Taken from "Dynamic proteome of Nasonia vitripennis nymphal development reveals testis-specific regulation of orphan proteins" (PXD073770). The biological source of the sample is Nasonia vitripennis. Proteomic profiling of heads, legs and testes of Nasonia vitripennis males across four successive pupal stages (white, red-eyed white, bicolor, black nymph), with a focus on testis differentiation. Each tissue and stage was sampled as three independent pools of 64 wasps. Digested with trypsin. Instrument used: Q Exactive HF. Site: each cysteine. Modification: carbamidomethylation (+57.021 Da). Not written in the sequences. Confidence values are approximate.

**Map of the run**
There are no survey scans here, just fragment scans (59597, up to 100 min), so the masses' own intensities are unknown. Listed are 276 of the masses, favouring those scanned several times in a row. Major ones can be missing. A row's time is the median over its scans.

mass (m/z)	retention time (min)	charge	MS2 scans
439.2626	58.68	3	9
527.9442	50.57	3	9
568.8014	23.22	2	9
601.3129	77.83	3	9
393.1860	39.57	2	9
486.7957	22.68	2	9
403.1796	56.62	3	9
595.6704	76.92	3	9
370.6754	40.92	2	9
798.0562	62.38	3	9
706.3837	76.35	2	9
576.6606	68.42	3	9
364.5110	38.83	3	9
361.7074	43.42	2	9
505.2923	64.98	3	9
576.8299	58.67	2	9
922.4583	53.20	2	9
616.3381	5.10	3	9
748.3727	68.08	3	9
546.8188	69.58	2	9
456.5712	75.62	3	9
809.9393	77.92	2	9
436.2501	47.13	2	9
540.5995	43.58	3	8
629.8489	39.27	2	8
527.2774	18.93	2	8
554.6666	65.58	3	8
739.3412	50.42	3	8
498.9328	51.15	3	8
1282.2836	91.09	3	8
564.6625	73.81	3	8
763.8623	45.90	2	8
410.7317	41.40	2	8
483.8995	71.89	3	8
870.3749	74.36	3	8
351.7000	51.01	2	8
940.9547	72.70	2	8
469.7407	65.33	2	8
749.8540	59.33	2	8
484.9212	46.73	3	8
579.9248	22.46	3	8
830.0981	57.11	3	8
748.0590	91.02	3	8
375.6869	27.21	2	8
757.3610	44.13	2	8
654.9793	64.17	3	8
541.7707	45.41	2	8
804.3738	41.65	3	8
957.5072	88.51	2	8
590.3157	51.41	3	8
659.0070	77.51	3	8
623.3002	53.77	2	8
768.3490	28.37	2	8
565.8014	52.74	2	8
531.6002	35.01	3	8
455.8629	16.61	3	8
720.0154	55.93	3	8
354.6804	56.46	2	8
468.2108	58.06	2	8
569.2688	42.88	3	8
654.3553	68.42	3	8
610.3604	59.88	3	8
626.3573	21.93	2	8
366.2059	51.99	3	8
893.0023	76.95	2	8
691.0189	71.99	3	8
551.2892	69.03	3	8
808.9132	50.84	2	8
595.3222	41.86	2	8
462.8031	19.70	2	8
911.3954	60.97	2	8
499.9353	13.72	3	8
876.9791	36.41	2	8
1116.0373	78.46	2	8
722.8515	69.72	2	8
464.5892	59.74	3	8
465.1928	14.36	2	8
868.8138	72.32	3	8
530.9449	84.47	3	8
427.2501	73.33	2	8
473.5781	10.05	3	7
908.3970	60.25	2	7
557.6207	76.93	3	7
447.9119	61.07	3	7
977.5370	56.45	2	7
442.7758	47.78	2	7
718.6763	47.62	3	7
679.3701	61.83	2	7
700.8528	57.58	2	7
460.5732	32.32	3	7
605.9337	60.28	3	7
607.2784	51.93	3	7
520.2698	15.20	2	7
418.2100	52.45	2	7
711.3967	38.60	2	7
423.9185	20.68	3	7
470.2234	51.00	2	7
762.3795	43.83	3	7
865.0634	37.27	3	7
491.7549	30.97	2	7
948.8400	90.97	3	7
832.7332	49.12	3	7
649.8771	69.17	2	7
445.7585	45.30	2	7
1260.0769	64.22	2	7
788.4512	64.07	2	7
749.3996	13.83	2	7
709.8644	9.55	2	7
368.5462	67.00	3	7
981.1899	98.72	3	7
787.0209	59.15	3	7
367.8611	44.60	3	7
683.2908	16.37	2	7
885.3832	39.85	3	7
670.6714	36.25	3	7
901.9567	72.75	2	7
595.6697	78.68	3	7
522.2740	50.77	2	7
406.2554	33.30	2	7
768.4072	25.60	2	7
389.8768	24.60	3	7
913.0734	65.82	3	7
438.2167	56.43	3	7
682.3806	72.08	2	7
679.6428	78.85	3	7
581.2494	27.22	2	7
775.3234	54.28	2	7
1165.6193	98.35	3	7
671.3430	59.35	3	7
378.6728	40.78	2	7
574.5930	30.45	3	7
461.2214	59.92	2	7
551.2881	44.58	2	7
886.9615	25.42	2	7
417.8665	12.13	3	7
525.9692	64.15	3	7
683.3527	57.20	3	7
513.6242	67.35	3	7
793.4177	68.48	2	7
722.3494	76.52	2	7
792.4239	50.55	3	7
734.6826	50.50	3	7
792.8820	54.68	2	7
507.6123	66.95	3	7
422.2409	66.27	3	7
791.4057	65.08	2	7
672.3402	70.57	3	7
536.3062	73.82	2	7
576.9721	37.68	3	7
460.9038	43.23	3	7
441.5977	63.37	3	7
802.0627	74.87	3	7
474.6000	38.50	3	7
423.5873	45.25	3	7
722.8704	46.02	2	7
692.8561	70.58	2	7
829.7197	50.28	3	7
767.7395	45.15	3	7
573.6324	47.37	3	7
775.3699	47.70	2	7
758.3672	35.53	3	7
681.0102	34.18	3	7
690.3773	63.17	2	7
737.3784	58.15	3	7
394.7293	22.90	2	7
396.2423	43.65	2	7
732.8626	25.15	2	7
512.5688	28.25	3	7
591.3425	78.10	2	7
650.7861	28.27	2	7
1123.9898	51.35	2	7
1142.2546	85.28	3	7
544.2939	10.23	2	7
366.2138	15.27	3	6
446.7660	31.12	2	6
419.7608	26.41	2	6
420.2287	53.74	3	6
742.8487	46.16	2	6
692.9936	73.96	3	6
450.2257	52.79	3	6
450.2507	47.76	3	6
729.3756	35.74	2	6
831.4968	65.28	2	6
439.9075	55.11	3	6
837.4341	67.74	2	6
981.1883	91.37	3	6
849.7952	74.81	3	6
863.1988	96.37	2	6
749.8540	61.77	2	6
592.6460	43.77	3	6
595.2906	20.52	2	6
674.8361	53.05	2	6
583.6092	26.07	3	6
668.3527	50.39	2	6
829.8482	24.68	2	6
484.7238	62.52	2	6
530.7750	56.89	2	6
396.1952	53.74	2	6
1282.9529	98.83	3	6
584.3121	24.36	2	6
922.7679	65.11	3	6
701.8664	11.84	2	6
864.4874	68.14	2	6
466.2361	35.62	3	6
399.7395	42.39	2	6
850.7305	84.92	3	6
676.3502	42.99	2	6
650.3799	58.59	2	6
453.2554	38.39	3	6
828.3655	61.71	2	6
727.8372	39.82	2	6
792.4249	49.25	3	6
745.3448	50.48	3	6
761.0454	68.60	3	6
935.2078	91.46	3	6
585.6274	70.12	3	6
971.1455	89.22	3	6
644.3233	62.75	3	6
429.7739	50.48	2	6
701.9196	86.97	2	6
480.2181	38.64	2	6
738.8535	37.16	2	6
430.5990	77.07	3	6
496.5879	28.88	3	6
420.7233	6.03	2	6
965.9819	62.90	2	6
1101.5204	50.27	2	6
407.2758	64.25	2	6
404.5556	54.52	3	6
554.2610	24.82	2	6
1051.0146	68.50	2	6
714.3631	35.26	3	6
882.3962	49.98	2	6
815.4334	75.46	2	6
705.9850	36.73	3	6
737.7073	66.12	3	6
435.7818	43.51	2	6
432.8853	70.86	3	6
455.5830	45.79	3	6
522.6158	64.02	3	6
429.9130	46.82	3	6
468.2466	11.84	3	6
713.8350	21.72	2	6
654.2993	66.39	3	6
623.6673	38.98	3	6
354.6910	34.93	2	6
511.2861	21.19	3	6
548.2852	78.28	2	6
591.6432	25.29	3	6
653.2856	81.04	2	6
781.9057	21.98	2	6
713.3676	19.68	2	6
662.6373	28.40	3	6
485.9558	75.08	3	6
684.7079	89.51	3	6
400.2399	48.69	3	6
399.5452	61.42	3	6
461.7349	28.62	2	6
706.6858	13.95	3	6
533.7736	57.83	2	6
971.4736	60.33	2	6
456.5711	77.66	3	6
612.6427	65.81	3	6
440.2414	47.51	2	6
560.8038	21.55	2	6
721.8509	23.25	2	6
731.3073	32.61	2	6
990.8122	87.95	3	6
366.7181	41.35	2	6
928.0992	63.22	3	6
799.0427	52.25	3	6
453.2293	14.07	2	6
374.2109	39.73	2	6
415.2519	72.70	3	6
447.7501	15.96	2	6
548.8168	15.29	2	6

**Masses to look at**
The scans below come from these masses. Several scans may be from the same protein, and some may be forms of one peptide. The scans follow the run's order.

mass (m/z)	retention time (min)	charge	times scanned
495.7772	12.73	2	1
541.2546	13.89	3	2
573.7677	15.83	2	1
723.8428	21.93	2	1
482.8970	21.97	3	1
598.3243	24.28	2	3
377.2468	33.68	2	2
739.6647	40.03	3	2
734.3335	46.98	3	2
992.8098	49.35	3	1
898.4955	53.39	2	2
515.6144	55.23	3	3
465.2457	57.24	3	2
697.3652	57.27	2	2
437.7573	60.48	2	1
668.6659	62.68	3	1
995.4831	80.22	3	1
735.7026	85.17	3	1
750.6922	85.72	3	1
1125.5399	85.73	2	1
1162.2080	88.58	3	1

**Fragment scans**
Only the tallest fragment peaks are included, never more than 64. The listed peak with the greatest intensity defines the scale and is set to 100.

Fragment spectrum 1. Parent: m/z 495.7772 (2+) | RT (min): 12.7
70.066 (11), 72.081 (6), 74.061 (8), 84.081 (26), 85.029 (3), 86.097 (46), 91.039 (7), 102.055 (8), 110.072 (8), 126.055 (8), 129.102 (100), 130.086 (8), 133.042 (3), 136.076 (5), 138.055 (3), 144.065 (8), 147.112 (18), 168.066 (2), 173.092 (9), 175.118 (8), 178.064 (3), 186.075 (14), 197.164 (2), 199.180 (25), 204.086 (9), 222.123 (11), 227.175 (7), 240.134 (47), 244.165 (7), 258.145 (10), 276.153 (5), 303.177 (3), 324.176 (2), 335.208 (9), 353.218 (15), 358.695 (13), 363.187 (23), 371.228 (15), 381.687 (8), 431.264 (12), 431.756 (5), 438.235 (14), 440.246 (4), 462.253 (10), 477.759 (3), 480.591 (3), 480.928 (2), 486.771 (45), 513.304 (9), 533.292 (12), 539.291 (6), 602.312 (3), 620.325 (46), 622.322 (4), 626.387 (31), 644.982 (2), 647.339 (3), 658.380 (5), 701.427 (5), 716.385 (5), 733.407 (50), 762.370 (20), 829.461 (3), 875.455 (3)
Peak assignments:
147.112: y1
276.153: y2
363.187: y3
462.253: y4
533.292: y5
620.325: y6
733.407: y7
258.145: b2
371.228: b3
129.102: y1-18
130.086: y1-17
602.312: y6-18
716.385: y7-17
358.695: y7-17^2
240.134: b2-18
353.218: b3-18
440.246: b4-18
102.055: a1
486.771: precursor-18^2
72.081: immonium V
84.081: immonium K-17
86.097: immonium L/I
First choice: EKLSAVSEK
Est. probability: 99%
Source protein: Coatomer subunit beta' (A0A7M7PV02)

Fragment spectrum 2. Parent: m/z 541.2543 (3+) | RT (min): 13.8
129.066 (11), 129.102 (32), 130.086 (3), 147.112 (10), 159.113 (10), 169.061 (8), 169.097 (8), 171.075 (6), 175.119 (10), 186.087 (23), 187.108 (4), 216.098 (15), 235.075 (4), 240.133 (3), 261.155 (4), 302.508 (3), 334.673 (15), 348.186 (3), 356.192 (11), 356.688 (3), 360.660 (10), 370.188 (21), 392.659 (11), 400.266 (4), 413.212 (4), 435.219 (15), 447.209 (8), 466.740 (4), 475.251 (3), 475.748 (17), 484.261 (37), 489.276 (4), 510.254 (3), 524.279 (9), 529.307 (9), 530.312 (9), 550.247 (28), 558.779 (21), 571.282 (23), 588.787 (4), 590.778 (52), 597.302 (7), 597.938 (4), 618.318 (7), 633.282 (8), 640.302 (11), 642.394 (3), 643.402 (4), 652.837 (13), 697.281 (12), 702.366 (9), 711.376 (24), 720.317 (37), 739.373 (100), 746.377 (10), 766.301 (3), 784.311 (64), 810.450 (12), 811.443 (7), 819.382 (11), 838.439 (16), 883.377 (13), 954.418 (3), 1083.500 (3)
Peak assignments:
147.112: y1
261.155: y3
348.186: y4
435.219: y5
550.247: y6
697.281: y7
784.311: y8
392.659: y8^2
883.377: y9
954.418: y10
571.282: b5
334.673: b6^2
739.373: b7
370.188: b7^2
838.439: b8
130.086: y1-17
187.108: y2-17
633.282: y7-64
720.317: y8-64
766.301: y8-18
360.660: y8-64^2
819.382: y9-64
129.102: a2
711.376: a7
810.450: a8
169.097: int. PA
235.075: int. SM[Oxidation]
First choice: VGREEPAVSM[Oxidation]DSSGGK
Est. probability: 99%
Source protein: Coatomer subunit beta' (A0A7M7PV02)

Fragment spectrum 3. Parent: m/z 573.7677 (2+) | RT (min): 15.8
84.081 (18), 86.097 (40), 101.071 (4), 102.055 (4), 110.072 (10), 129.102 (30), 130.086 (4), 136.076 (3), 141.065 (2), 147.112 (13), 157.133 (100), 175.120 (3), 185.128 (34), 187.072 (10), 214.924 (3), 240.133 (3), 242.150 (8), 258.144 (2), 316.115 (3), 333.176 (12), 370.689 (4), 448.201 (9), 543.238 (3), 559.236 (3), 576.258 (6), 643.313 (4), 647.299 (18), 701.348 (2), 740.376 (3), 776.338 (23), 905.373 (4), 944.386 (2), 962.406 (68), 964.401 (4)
Peak assignments:
147.112: y1
333.176: y3
448.201: y4
576.258: y5
647.299: y6
776.338: y7
905.373: y8
962.406: y9
185.128: b2
242.150: b3
129.102: y1-18
130.086: y1-17
258.144: y2-18
559.236: y5-17
944.386: y9-18
157.133: a2
187.072: int. GE
316.115: int. GEE
84.081: immonium K-17
86.097: immonium L/I
101.071: immonium Q
102.055: immonium E
First choice: ALGEEAQDGEK
Est. probability: 99%
Source protein: Coatomer subunit beta' (A0A7M7PV02)

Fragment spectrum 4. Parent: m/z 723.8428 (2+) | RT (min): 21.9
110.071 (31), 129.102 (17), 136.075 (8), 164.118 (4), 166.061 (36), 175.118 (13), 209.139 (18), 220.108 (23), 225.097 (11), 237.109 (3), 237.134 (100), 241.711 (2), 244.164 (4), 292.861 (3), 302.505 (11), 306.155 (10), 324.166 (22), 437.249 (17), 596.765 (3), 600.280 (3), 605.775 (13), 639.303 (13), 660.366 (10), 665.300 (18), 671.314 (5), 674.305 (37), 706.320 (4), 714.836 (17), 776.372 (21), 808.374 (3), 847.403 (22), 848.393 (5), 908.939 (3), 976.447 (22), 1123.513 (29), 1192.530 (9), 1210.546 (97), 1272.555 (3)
Peak assignments:
175.118: y1
437.249: y3
639.303: y5
776.372: y6
847.403: y7
976.447: y8
1123.513: y9
1210.546: y10
605.775: y10^2
674.305: y11^2
237.134: b2
324.166: b3
600.280: b5
671.314: b6
808.374: b7
1272.555: b11
1192.530: y10-18
596.765: y10-18^2
665.300: y11-18^2
306.155: b3-18
209.139: a2
714.836: precursor-18^2
225.097: int. HS
110.071: immonium H
136.075: immonium Y
First choice: VHSFEAHSDYVR
Est. probability: 99%
Source protein: Coatomer subunit beta' (A0A7M7PV02)

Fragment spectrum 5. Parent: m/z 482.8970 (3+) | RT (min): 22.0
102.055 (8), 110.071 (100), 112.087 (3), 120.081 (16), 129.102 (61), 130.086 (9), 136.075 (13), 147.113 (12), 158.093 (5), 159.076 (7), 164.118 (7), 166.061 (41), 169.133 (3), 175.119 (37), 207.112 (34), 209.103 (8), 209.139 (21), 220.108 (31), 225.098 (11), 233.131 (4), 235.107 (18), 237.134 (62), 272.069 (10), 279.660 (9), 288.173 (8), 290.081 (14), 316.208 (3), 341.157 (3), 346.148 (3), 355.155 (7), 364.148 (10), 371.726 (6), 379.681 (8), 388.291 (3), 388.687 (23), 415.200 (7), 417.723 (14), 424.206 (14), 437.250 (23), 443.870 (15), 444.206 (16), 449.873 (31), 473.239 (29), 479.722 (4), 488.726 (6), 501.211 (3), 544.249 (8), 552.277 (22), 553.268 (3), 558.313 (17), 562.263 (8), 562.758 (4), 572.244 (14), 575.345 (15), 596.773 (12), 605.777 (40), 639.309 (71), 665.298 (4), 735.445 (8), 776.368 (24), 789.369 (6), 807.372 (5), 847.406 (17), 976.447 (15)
The same neutral mass as scan 4, at another charge and at about the same time. Recurring here: scan 4's b2, y1, y3, y5, y6, y7, y8 and y10^2.
Peak assignments:
175.119: y1
437.250: y3
552.277: y4
639.309: y5
776.368: y6
388.687: y6^2
847.406: y7
424.206: y7^2
976.447: y8
488.726: y8^2
562.263: y9^2
605.777: y10^2
449.873: y11^3
237.134: b2
158.093: y1-17
379.681: y6-18^2
415.200: y7-18^2
479.722: y8-18^2
596.773: y10-18^2
665.298: y11-18^2
209.139: a2
207.112: int. SF-28
209.103: int. AH
225.098: int. HS
235.107: int. SF
364.148: int. SFE
501.211: int. HSFE
102.055: immonium E
110.071: immonium H
112.087: immonium R-17
120.081: immonium F
136.075: immonium Y
First choice: VHSFEAHSDYVR
Est. probability: 99%
Source protein: Coatomer subunit beta' (A0A7M7PV02)

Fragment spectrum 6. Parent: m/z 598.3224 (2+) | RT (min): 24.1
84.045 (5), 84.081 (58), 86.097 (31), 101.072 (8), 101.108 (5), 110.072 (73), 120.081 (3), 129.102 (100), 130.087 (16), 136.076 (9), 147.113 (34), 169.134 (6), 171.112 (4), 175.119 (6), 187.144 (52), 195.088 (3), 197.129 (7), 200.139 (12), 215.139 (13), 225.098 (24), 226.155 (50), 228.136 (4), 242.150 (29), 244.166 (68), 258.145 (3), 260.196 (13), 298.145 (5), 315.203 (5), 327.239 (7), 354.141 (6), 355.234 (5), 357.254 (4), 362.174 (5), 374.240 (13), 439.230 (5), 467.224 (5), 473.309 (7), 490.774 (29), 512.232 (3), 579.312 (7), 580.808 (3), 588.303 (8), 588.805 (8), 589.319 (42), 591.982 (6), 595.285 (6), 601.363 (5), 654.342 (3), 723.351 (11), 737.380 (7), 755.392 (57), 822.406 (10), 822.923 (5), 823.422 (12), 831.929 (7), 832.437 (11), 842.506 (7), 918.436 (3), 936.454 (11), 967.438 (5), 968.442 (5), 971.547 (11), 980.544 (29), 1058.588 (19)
Peak assignments:
147.113: y1
260.196: y2
374.240: y3
473.309: y4
601.363: y5
842.506: y7
971.547: y8
1058.588: y9
225.098: b2
354.141: b3
467.224: b4
595.285: b5
298.145: b5^2
723.351: b6
362.174: b6^2
822.406: b7
936.454: b8
129.102: y1-18
130.087: y1-17
918.436: b8-18
439.230: a4
589.319: precursor-18^2
84.045: immonium E-18
84.081: immonium K-17
86.097: immonium L/I
101.072: immonium Q
101.108: immonium K
110.072: immonium H
First choice: HSEIQQVNLK
Est. probability: 99%
Source protein: Coatomer subunit beta' (A0A7M7PV02)

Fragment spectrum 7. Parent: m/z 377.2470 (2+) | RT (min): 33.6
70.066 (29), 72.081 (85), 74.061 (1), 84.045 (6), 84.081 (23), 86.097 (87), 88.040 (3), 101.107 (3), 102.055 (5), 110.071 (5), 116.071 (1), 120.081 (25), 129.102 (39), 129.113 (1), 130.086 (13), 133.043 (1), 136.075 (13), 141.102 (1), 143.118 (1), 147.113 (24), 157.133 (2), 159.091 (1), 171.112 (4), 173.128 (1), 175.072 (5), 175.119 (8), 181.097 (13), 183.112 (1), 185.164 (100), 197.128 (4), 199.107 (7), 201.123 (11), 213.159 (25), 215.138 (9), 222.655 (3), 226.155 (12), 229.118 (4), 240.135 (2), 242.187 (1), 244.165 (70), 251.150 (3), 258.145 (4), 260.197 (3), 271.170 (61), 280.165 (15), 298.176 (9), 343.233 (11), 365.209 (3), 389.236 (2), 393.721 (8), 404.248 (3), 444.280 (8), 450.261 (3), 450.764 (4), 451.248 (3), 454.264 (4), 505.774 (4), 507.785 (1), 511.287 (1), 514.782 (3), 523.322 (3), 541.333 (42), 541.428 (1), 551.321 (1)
Peak assignments:
147.113: y1
244.165: y2
343.233: y3
444.280: y4
541.333: y5
271.170: y5^2
213.159: b2
129.102: y1-18
130.086: y1-17
226.155: y2-18
523.322: y5-18
185.164: a2
171.112: int. PT-28
173.128: int. TV-28
181.097: int. PT-18
183.112: int. TV-18
197.128: int. VP
199.107: int. PT
201.123: int. TV
280.165: int. PTV-18
298.176: int. PTV
70.066: immonium P
72.081: immonium V
74.061: immonium T
84.081: immonium K-17
86.097: immonium L/I
101.107: immonium K
First choice: VLPTVPK
Est. probability: 95%
Source protein: Coatomer subunit beta' (A0A7M7PV02)

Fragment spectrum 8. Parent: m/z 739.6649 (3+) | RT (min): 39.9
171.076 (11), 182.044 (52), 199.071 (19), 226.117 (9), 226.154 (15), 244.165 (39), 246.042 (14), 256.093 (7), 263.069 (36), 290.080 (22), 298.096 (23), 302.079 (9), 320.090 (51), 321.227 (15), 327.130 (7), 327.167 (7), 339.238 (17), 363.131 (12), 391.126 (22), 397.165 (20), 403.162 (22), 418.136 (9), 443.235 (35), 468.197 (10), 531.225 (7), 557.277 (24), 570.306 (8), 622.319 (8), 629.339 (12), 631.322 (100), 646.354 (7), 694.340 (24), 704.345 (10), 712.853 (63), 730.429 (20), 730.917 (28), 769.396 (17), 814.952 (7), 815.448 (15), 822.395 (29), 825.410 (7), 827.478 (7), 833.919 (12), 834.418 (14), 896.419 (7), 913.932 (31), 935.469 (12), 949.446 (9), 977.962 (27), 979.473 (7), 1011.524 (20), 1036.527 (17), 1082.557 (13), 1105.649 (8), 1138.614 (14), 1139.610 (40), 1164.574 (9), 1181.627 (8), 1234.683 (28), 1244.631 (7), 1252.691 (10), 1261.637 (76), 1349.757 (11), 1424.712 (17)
Peak assignments:
443.235: y4
557.277: y5
694.340: y6
822.395: y7
935.469: y8
1036.527: y9
1164.574: y10
1261.637: y11
631.322: y11^2
1424.712: y12
712.853: y12^2
769.396: y13^2
833.919: y14^2
913.932: y15^2
949.446: y16^2
977.962: y17^2
263.069: b2
320.090: b3
391.126: b4
622.319: y11-18^2
704.345: y12-17^2
825.410: y14-17^2
199.071: b2-64
256.093: b3-64
302.079: b3-18
327.130: b4-64
363.131: a4
226.117: int. PQ
290.080: int. CE
327.167: int. PQT
403.162: int. CEI
418.136: int. GACE
834.418: y14^2+i
First choice: DM[Oxidation]GACEIYPQTIQHNPNGR
Est. probability: 99%
Source protein: Coatomer subunit beta' (A0A7M7PV02)

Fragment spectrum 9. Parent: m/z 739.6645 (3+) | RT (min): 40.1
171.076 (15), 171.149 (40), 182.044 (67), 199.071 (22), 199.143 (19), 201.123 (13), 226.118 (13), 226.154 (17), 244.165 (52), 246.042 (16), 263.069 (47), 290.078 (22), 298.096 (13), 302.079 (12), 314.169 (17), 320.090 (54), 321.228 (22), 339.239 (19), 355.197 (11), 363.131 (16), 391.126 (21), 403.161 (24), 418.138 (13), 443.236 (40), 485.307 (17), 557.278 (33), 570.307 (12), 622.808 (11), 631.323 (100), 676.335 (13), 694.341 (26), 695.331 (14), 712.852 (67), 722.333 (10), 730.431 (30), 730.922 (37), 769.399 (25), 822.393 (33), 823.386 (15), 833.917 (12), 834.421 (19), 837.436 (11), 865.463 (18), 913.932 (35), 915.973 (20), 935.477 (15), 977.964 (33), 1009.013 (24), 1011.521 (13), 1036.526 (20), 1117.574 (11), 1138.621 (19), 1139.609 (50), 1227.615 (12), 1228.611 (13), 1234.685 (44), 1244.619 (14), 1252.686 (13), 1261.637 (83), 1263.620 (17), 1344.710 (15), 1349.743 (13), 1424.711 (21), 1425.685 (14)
Same precursor as scan 8 and at about the same time. The peaks in common include that scan's y11, y11^2, y12, y12^2, y13^2, y14^2, y15^2 and y17^2.
Peak assignments:
443.236: y4
557.278: y5
694.341: y6
822.393: y7
935.477: y8
1036.526: y9
1261.637: y11
631.323: y11^2
1424.711: y12
712.852: y12^2
769.399: y13^2
833.917: y14^2
913.932: y15^2
977.964: y17^2
263.069: b2
320.090: b3
391.126: b4
1244.619: y11-17
622.808: y11-17^2
199.071: b2-64
302.079: b3-18
363.131: a4
226.118: int. PQ
290.078: int. CE
403.161: int. CEI
418.138: int. GACE
834.421: y14^2+i
First choice: DM[Oxidation]GACEIYPQTIQHNPNGR
Est. probability: 99%
Source protein: Coatomer subunit beta' (A0A7M7PV02)

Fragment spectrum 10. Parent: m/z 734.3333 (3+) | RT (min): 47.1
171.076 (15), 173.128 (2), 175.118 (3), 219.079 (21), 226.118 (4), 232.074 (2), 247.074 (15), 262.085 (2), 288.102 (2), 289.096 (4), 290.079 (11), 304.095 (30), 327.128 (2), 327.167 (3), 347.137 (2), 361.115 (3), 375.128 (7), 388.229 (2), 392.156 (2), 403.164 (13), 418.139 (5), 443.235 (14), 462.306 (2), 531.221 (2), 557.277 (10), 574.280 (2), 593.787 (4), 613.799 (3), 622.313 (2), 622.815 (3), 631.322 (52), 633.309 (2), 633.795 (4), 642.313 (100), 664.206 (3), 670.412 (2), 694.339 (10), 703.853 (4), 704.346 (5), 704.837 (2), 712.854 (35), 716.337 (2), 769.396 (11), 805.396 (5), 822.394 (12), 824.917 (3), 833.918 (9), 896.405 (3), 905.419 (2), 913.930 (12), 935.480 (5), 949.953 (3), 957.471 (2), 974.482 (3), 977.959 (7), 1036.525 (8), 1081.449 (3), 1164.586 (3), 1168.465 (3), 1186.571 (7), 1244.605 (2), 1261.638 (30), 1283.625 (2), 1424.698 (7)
Against scan 9, this peptide measures about 15.99 Da lighter. Recurring here: that scan's y11, y11^2, y12, y12^2, y13^2, y14^2, y15^2 and y17^2. Moved by the same mass: that scan's b2 to 247.074, b3 to 304.095, b4 to 375.128.
Peak assignments:
175.118: y1
443.235: y4
557.277: y5
694.339: y6
822.394: y7
935.480: y8
1036.525: y9
1164.586: y10
1261.638: y11
631.322: y11^2
1424.698: y12
712.854: y12^2
769.396: y13^2
833.918: y14^2
913.930: y15^2
977.959: y17^2
247.074: b2
304.095: b3
375.128: b4
664.206: b6
574.280: y10-17^2
1244.605: y11-17
622.313: y11-18^2
622.815: y11-17^2
703.853: y12-18^2
704.346: y12-17^2
824.917: y14-18^2
905.419: y15-17^2
219.079: a2
347.137: a4
226.118: int. PQ
232.074: int. AC
262.085: int. CE-28
289.096: int. GAC
290.079: int. CE
327.167: int. PQT
361.115: int. ACE
403.164: int. CEI
418.139: int. GACE
First choice: DMGACEIYPQTIQHNPNGR
Est. probability: 99%
Source protein: Coatomer subunit beta' (A0A7M7PV02)
Likely interfering peptide: LAPPDQLTEDNVR/2 at m/z 734.38, with y3 388.229, y8 974.482, y10 1186.571, y11 1283.625

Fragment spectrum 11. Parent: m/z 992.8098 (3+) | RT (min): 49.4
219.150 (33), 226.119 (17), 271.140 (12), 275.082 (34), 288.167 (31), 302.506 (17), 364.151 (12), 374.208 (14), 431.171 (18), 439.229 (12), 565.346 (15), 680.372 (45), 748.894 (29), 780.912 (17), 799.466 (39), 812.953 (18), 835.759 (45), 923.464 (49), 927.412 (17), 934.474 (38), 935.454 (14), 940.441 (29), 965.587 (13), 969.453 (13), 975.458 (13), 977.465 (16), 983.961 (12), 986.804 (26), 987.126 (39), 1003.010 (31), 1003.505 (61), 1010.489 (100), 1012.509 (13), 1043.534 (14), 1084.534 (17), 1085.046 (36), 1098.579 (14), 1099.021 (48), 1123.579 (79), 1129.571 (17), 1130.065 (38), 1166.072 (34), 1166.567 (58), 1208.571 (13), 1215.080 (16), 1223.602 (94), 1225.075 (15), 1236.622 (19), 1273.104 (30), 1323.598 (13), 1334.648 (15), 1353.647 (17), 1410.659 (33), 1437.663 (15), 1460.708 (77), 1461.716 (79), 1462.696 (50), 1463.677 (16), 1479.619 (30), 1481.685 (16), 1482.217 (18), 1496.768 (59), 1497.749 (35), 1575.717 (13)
Peak assignments:
565.346: y4
680.372: y5
923.464: y8
1010.489: y9
1123.579: y10
1496.768: y13
748.894: y13^2
812.953: y14^2
934.474: y17^2
1003.010: y18^2
1084.534: y19^2
1166.072: y20^2
1223.602: y21^2
1273.104: y22^2
940.441: y24^3
271.140: b3
431.171: b4
1479.619: b13
1215.080: y21-17^2
986.804: precursor-17^3
374.208: int. PYL
1003.505: y18^2+i
1166.567: y20^2+i
First choice: GVNCVDYYHGGEKPYLISGADDRYVK picked at isotope +1
Est. probability: 98%
Source protein: Coatomer subunit beta' (A0A7M7PV02)

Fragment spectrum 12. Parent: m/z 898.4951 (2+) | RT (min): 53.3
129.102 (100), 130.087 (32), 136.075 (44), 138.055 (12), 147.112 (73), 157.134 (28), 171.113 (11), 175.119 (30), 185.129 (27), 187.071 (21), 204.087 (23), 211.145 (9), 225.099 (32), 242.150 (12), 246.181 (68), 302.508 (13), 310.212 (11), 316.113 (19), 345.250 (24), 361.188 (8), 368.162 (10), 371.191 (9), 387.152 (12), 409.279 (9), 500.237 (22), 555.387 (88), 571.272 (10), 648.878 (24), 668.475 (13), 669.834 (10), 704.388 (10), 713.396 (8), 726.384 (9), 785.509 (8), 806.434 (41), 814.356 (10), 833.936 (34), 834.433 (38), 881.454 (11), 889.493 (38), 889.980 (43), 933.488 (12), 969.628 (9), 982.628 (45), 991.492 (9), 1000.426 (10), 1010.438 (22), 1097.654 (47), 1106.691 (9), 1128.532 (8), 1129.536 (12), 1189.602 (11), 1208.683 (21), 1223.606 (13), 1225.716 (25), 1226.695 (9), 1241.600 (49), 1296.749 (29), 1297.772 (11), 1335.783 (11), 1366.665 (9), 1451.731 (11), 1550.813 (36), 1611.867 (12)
Against scan 3, the neutral mass is about 649.45 Da heavier. The peaks in common include that scan's b2, b3 and y1. Moved by the same mass: scan 3's y3 to 982.628 (y9 here), y4 to 1097.654 (y10 here), y5 to 1225.716 (y11 here), y6 to 1296.749 (y12 here), y9 to 1611.867 (y15 here).
Peak assignments:
147.112: y1
246.181: y2
345.250: y3
555.387: y5
668.475: y6
982.628: y9
1097.654: y10
1225.716: y11
1296.749: y12
648.878: y12^2
713.396: y13^2
1611.867: y15
806.434: y15^2
185.129: b2
242.150: b3
371.191: b4
500.237: b5
571.272: b6
814.356: b8
1000.426: b10
1128.532: b11
1241.600: b12
669.834: b13^2
1451.731: b14
726.384: b14^2
1550.813: b15
129.102: y1-18
130.087: y1-17
1208.683: y11-17
704.388: y13-18^2
1223.606: b12-18
157.134: a2
889.493: precursor-18^2
889.980: precursor-17^2
171.113: int. LG
187.071: int. GE
211.145: int. LP
310.212: int. PLV
316.113: int. GEE
387.152: int. GEEA
409.279: int. PLVV
First choice: ALGEEAQDGEKLPLVVK
Est. probability: 99%
Source protein: Coatomer subunit beta' (A0A7M7PV02)

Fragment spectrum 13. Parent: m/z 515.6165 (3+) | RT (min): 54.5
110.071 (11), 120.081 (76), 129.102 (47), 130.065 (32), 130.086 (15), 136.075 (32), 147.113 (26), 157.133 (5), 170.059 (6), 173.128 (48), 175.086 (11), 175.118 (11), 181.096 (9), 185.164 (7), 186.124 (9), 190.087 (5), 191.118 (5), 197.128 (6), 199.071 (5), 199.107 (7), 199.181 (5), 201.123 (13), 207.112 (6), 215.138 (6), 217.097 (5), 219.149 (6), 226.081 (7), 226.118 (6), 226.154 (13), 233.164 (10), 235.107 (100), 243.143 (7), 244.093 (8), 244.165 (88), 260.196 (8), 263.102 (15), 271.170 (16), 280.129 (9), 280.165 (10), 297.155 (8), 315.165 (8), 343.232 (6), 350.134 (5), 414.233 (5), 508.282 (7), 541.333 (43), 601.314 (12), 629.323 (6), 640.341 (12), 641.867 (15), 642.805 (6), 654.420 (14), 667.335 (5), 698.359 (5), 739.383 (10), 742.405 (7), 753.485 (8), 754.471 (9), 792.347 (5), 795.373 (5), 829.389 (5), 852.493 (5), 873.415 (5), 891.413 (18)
Compared with scan 7, this peptide measures about 791.35 Da heavier. The peaks in common include that scan's y1, y2, y3, y5 and y5^2.
Peak assignments:
147.113: y1
244.165: y2
343.232: y3
541.333: y5
271.170: y5^2
654.420: y6
753.485: y7
641.867: y12^2
263.102: b2
792.347: b7
891.413: b8
129.102: y1-18
130.086: y1-17
226.154: y2-18
873.415: b8-18
235.107: a2
350.134: a3
173.128: int. TV-28
181.096: int. PT-18
197.128: int. VP
199.107: int. PT
201.123: int. TV
243.143: int. NK
120.081: immonium F
First choice: DFDTANKVLPTVPK
Est. probability: 99%
Source protein: Coatomer subunit beta' (A0A7M7PV02)

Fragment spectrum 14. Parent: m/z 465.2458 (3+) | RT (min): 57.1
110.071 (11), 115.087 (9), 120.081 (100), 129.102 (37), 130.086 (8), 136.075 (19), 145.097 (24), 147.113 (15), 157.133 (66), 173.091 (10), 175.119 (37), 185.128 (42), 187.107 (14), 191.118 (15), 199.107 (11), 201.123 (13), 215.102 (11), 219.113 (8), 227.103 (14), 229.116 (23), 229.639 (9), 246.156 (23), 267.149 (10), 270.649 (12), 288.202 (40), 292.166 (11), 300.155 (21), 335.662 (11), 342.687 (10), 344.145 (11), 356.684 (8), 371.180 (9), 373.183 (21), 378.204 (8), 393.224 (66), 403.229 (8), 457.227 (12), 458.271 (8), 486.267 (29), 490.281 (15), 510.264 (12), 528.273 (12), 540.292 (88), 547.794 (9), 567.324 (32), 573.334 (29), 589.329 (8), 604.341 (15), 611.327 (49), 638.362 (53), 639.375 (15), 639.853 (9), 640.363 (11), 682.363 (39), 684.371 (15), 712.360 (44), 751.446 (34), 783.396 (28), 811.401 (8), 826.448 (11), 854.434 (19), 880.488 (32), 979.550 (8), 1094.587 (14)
Peak assignments:
175.119: y1
246.156: y2
393.224: y3
540.292: y4
270.649: y4^2
611.327: y5
682.363: y6
811.401: y7
589.329: y10^2
373.183: b3
486.267: b4
292.166: b5^2
712.360: b6
356.684: b6^2
783.396: b7
854.434: b8
458.271: a4
191.118: int. AF-28
199.107: int. PE-28
219.113: int. AF
227.103: int. PE
120.081: immonium F
First choice: TDRIPEAAFFAR
Est. probability: 99%
Source protein: Coatomer subunit beta' (A0A7M7PV02)

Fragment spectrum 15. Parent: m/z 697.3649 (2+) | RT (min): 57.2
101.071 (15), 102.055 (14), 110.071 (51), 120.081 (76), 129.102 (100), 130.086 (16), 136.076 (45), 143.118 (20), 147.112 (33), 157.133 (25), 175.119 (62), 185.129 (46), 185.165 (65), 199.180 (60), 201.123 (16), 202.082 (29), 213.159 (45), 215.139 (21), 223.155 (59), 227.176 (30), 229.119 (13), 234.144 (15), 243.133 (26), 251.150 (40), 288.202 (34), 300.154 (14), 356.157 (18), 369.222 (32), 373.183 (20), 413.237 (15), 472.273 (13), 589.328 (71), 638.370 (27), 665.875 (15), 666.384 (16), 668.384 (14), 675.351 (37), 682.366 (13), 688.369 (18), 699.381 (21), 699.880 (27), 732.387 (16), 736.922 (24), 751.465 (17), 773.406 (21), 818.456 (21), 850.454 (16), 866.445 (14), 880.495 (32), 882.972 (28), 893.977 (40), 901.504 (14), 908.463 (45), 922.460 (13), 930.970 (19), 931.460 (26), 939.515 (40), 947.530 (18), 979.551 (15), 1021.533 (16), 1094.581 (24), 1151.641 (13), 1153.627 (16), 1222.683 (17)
Same neutral mass as scan 14, at another charge and at about the same time. The peaks in common include scan 14's b3, y1, y6 and y10^2.
Peak assignments:
175.119: y1
682.366: y6
908.463: y8
589.328: y10^2
373.183: b3
356.157: b3-17
102.055: immonium E
120.081: immonium F
First choice: TDRIPEAAFFAR
Est. probability: 90%
Source protein: Coatomer subunit beta' (A0A7M7PV02)

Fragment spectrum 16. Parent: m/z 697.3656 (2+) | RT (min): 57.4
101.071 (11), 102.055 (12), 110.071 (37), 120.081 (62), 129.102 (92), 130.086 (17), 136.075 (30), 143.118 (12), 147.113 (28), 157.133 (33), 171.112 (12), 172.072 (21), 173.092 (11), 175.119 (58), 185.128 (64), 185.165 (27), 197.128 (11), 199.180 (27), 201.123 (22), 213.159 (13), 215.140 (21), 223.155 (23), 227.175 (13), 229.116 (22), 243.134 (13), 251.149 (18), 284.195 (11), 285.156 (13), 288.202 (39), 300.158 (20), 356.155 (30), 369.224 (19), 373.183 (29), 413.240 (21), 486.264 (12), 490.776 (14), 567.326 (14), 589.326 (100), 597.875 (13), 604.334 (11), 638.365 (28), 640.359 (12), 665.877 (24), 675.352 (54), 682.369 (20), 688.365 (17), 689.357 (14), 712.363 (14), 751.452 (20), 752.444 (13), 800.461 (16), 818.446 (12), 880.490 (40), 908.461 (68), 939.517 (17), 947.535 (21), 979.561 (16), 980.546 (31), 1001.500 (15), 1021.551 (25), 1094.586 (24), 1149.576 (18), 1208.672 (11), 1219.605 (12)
The same neutral mass as scan 14, in a different charge state and at about the same time. The peaks in common include that scan's b3, b4, b6, y1, y6 and y10^2.
Peak assignments:
175.119: y1
682.369: y6
908.461: y8
1021.551: y9
589.326: y10^2
373.183: b3
486.264: b4
712.363: b6
1001.500: b9
1219.605: b11
356.155: b3-17
688.365: precursor-18^2
102.055: immonium E
120.081: immonium F
First choice: TDRIPEAAFFAR
Est. probability: 99%
Source protein: Coatomer subunit beta' (A0A7M7PV02)

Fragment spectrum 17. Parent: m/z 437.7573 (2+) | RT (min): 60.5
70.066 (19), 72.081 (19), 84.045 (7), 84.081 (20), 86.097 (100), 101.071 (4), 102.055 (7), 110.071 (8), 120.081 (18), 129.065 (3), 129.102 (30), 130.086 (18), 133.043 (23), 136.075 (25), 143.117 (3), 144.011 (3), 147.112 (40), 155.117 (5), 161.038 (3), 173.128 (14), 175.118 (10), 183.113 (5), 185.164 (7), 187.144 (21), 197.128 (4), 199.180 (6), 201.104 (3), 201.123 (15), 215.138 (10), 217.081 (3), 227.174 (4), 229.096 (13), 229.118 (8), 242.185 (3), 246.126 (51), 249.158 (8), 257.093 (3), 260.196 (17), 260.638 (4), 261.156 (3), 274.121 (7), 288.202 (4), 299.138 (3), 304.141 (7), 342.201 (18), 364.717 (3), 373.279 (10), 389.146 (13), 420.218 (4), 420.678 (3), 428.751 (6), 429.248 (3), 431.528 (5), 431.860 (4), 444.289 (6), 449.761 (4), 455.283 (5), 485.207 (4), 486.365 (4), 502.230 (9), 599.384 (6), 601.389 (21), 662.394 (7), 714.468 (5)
Peak assignments:
147.112: y1
260.196: y2
373.279: y3
486.365: y4
601.389: y5
714.468: y6
274.121: b2
389.146: b3
502.230: b4
129.102: y1-18
130.086: y1-17
242.185: y2-18
133.043: a1
246.126: a2
428.751: precursor-18^2
429.248: precursor-17^2
199.180: int. IL-28
201.123: int. LD-28
227.174: int. IL
229.118: int. LD
342.201: int. LDI
455.283: int. LDIL
84.081: immonium K-17
86.097: immonium L/I
First choice: CLDILIK
Est. probability: 99%
Source protein: Coatomer subunit beta' (A0A7M7PV02)

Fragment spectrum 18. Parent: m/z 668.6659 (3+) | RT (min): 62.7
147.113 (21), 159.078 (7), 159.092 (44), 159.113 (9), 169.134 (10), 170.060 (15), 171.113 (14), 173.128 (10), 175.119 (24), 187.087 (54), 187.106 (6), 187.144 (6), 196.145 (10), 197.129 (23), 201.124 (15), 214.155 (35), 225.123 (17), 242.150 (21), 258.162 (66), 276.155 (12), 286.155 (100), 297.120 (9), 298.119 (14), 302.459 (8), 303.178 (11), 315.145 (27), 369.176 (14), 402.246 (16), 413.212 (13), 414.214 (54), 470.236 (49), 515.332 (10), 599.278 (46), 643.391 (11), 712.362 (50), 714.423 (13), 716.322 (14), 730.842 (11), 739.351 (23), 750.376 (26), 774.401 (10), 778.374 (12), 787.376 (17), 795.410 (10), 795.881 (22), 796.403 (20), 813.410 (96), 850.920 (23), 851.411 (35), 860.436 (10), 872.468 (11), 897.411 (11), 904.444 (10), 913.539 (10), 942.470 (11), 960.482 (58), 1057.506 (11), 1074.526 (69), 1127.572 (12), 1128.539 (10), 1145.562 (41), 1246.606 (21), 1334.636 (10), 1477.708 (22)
Peak assignments:
147.113: y1
276.155: y2
413.212: y3
470.236: y4
599.278: y5
712.362: y6
813.410: y7
960.482: y8
1074.526: y9
1145.562: y10
1246.606: y11
739.351: y14^2
286.155: b2
414.214: b3
942.470: y8-18
1057.506: y9-17
1128.539: y10-17
730.842: y14-17^2
787.376: y15-17^2
850.920: y16-18^2
851.411: y16-17^2
258.162: a2
171.113: int. LG
214.155: int. QL-28
242.150: int. QL
315.145: int. WQ
159.092: immonium W
First choice: VWQLGSSTANFTLEGHEK
Est. probability: 99%
Source protein: Coatomer subunit beta' (A0A7M7PV02)

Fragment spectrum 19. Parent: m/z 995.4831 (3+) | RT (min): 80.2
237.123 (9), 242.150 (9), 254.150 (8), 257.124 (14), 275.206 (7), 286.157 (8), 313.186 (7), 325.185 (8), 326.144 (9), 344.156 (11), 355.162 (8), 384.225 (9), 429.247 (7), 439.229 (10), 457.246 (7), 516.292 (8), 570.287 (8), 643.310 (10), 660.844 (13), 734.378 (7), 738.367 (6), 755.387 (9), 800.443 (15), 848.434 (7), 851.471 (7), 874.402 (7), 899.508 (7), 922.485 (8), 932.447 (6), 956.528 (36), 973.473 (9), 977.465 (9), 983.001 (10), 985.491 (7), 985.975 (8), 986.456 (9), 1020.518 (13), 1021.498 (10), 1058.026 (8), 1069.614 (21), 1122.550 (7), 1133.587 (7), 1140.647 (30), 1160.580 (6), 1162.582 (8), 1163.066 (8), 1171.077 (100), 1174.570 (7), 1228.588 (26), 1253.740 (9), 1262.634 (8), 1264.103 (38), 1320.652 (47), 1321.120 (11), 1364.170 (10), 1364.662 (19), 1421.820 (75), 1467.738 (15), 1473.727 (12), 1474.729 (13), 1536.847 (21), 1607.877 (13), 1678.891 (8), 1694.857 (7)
Peak assignments:
660.844: y11^2
1467.738: y12
734.378: y12^2
1694.857: y14
1058.026: y17^2
1122.550: y18^2
1171.077: y19^2
1228.588: y20^2
1264.103: y21^2
1320.652: y22^2
1364.170: y23^2
257.124: b3
344.156: b4
457.246: b5
643.310: b7
985.491: y16-17^2
326.144: b4-18
439.229: b5-18
429.247: a5
355.162: int. PEQ
1364.662: y23^2+i
First choice: AGQSLADPEQYENLFPGYRESLEIEK picked at isotope +1
Est. probability: 90%
Source protein: Coatomer subunit beta' (A0A7M7PV02)

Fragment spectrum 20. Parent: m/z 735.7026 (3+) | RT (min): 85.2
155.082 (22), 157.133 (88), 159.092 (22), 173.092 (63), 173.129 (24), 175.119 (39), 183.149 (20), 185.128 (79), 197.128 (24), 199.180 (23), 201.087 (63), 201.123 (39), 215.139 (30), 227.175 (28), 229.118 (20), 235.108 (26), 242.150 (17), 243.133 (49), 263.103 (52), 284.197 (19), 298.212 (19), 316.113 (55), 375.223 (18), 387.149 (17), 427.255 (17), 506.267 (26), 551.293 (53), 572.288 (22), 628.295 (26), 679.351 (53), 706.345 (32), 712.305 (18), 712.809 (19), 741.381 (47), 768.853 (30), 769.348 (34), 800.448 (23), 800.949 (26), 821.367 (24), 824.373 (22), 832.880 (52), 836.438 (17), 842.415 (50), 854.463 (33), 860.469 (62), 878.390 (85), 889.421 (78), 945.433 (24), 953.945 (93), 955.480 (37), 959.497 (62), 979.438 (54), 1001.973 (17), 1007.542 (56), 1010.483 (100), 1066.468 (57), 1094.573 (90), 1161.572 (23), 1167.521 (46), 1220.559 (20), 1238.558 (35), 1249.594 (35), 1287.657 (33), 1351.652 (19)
Peak assignments:
375.223: y3
506.267: y4
706.345: y6
821.367: y7
878.390: y8
979.438: y9
1066.468: y10
1167.521: y11
1238.558: y12
1351.652: y13
201.087: b2
316.113: b3
387.149: b4
628.295: b7
741.381: b8
854.463: b9
1220.559: y12-18
836.438: b9-18
173.092: a2
242.150: int. AGL
284.197: int. GLL
298.212: int. LLA
First choice: AEDAAGLLLLATSTGDAEMVEK
Est. probability: 99%
Source protein: Coatomer subunit beta' (A0A7M7PV02)

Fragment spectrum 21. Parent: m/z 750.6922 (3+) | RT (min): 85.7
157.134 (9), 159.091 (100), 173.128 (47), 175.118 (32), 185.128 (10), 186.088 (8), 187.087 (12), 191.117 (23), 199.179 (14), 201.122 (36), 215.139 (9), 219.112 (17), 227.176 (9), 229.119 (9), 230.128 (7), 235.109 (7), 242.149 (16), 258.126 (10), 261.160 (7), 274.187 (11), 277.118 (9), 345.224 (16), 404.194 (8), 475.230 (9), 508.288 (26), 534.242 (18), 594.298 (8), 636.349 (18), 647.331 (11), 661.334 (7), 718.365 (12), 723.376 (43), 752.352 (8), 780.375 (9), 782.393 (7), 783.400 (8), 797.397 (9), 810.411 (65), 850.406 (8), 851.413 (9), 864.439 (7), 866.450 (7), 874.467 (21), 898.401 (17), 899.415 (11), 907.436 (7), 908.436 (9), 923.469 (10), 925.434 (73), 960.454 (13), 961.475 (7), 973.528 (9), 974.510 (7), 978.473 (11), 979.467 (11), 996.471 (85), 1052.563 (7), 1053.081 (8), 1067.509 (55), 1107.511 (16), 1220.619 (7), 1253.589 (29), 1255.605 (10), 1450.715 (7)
Peak assignments:
175.118: y1
274.187: y2
345.224: y3
508.288: y4
636.349: y5
723.376: y6
810.411: y7
925.434: y8
996.471: y9
1067.509: y10
1253.589: y11
219.112: b2
404.194: b4
475.230: b5
898.401: b8
258.126: b3-18
979.467: b9-18
191.117: a2
186.088: int. GQ
235.109: int. YA
277.118: int. FE
159.091: immonium W
First choice: AFGQAFEFVWAADSSQYAVR
Est. probability: 99%
Source protein: Coatomer subunit beta' (A0A7M7PV02)

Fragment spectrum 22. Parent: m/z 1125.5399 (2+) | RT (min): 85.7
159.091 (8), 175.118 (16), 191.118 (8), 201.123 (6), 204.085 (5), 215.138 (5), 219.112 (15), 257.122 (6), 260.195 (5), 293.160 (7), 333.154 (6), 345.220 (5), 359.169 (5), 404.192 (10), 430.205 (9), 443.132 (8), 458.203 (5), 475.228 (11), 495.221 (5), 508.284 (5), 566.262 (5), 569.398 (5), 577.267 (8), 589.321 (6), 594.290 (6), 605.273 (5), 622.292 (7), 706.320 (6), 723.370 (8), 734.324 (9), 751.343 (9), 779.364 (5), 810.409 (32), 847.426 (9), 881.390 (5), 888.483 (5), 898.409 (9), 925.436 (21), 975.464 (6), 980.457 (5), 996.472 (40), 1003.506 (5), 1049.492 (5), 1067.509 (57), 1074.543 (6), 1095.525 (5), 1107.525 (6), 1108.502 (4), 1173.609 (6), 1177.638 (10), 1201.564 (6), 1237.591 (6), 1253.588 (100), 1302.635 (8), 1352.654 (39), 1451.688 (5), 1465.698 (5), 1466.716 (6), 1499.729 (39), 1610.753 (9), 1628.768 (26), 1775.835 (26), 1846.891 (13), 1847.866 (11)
Same neutral mass as scan 21, in a different charge state and at about the same time. Shared peaks include that scan's y3, y4, y6, y7, y8, y9, y10 and y11.
Peak assignments:
175.118: y1
345.220: y3
508.284: y4
723.370: y6
810.409: y7
925.436: y8
996.472: y9
1067.509: y10
1253.588: y11
1352.654: y12
1499.729: y13
1628.768: y14
1775.835: y15
219.112: b2
404.192: b4
475.228: b5
622.292: b6
751.343: b7
898.409: b8
1049.492: y10-18
1610.753: y14-18
458.203: b5-17
605.273: b6-17
881.390: b8-17
980.457: b9-17
191.118: a2
257.122: int. GQA
333.154: int. FGQ
495.221: int. AFEF
159.091: immonium W
First choice: AFGQAFEFVWAADSSQYAVR
Est. probability: 99%
Source protein: Coatomer subunit beta' (A0A7M7PV02)

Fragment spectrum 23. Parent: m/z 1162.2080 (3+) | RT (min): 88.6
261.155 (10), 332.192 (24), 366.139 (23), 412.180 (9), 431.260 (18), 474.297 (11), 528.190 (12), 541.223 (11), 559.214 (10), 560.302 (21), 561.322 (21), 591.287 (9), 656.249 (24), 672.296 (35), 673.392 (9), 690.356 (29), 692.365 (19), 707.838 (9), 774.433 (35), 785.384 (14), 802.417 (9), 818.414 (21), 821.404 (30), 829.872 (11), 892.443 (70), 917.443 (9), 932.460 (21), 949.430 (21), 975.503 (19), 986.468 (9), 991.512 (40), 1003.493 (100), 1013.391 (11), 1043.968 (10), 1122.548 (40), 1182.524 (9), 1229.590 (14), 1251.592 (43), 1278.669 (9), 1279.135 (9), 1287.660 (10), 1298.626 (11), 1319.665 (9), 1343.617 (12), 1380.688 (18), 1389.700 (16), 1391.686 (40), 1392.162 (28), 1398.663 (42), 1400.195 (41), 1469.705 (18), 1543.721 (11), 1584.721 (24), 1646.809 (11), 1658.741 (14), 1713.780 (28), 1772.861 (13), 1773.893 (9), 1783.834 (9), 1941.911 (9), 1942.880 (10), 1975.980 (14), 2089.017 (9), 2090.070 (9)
Peak assignments:
474.297: y4
561.322: y5
692.365: y6
821.404: y7
892.443: y8
991.512: y9
1122.548: y10
1251.592: y11
1398.663: y12
1469.705: y13
1584.721: y14
1713.780: y15
591.287: b5
690.356: b6
818.414: b7
932.460: b8
1003.493: b9
1229.590: b11
1343.617: b12
707.838: b13^2
1543.721: b14
1658.741: b15
829.872: b15^2
1043.968: b19^2
986.468: b9-17
975.503: a9
412.180: int. NAPE
541.223: int. PENAE
656.249: int. PENAED
First choice: YRAEAVQNAPENAEDIEDAFEMVAEMSEVVK
Est. probability: 90%
Source protein: Coatomer subunit beta' (A0A7M7PV02)

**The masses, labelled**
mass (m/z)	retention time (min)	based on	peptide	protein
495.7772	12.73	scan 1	EKLSAVSEK	Coatomer subunit beta' (A0A7M7PV02)
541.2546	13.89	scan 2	VGREEPAVSM[Oxidation]DSSGGK	Coatomer subunit beta' (A0A7M7PV02)
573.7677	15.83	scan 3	ALGEEAQDGEK	Coatomer subunit beta' (A0A7M7PV02)
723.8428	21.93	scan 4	VHSFEAHSDYVR	Coatomer subunit beta' (A0A7M7PV02)
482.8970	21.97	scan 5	VHSFEAHSDYVR	Coatomer subunit beta' (A0A7M7PV02)
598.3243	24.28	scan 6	HSEIQQVNLK	Coatomer subunit beta' (A0A7M7PV02)
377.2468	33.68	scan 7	VLPTVPK	Coatomer subunit beta' (A0A7M7PV02)
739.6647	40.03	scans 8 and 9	DM[Oxidation]GACEIYPQTIQHNPNGR	Coatomer subunit beta' (A0A7M7PV02)
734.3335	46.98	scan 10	DMGACEIYPQTIQHNPNGR	Coatomer subunit beta' (A0A7M7PV02)
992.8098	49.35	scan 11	GVNCVDYYHGGEKPYLISGADDRYVK picked at isotope +1	Coatomer subunit beta' (A0A7M7PV02)
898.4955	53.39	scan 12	ALGEEAQDGEKLPLVVK	Coatomer subunit beta' (A0A7M7PV02)
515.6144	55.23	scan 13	DFDTANKVLPTVPK	Coatomer subunit beta' (A0A7M7PV02)
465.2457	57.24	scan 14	TDRIPEAAFFAR	Coatomer subunit beta' (A0A7M7PV02)
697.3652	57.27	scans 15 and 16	TDRIPEAAFFAR	Coatomer subunit beta' (A0A7M7PV02)
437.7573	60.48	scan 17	CLDILIK	Coatomer subunit beta' (A0A7M7PV02)
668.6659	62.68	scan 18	VWQLGSSTANFTLEGHEK	Coatomer subunit beta' (A0A7M7PV02)
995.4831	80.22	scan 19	AGQSLADPEQYENLFPGYRESLEIEK picked at isotope +1	Coatomer subunit beta' (A0A7M7PV02)
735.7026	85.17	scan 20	AEDAAGLLLLATSTGDAEMVEK	Coatomer subunit beta' (A0A7M7PV02)
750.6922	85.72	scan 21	AFGQAFEFVWAADSSQYAVR	Coatomer subunit beta' (A0A7M7PV02)
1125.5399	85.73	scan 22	AFGQAFEFVWAADSSQYAVR	Coatomer subunit beta' (A0A7M7PV02)
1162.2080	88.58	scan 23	YRAEAVQNAPENAEDIEDAFEMVAEMSEVVK	Coatomer subunit beta' (A0A7M7PV02)

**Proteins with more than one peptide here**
- Scans 1, 2, 3, 4, 5, 6, 7, 8, 9, 10, 11, 12, 13, 14, 15, 16, 17, 18, 19, 20, 21, 22 and 23: 17 peptides of Coatomer subunit beta' (A0A7M7PV02). These scans cover residues 92-103, 169-212, 299-314, 320-365, 387-406, 490-520, 597-610, 688-709, 736-754 and 770-804 of its 932 residues.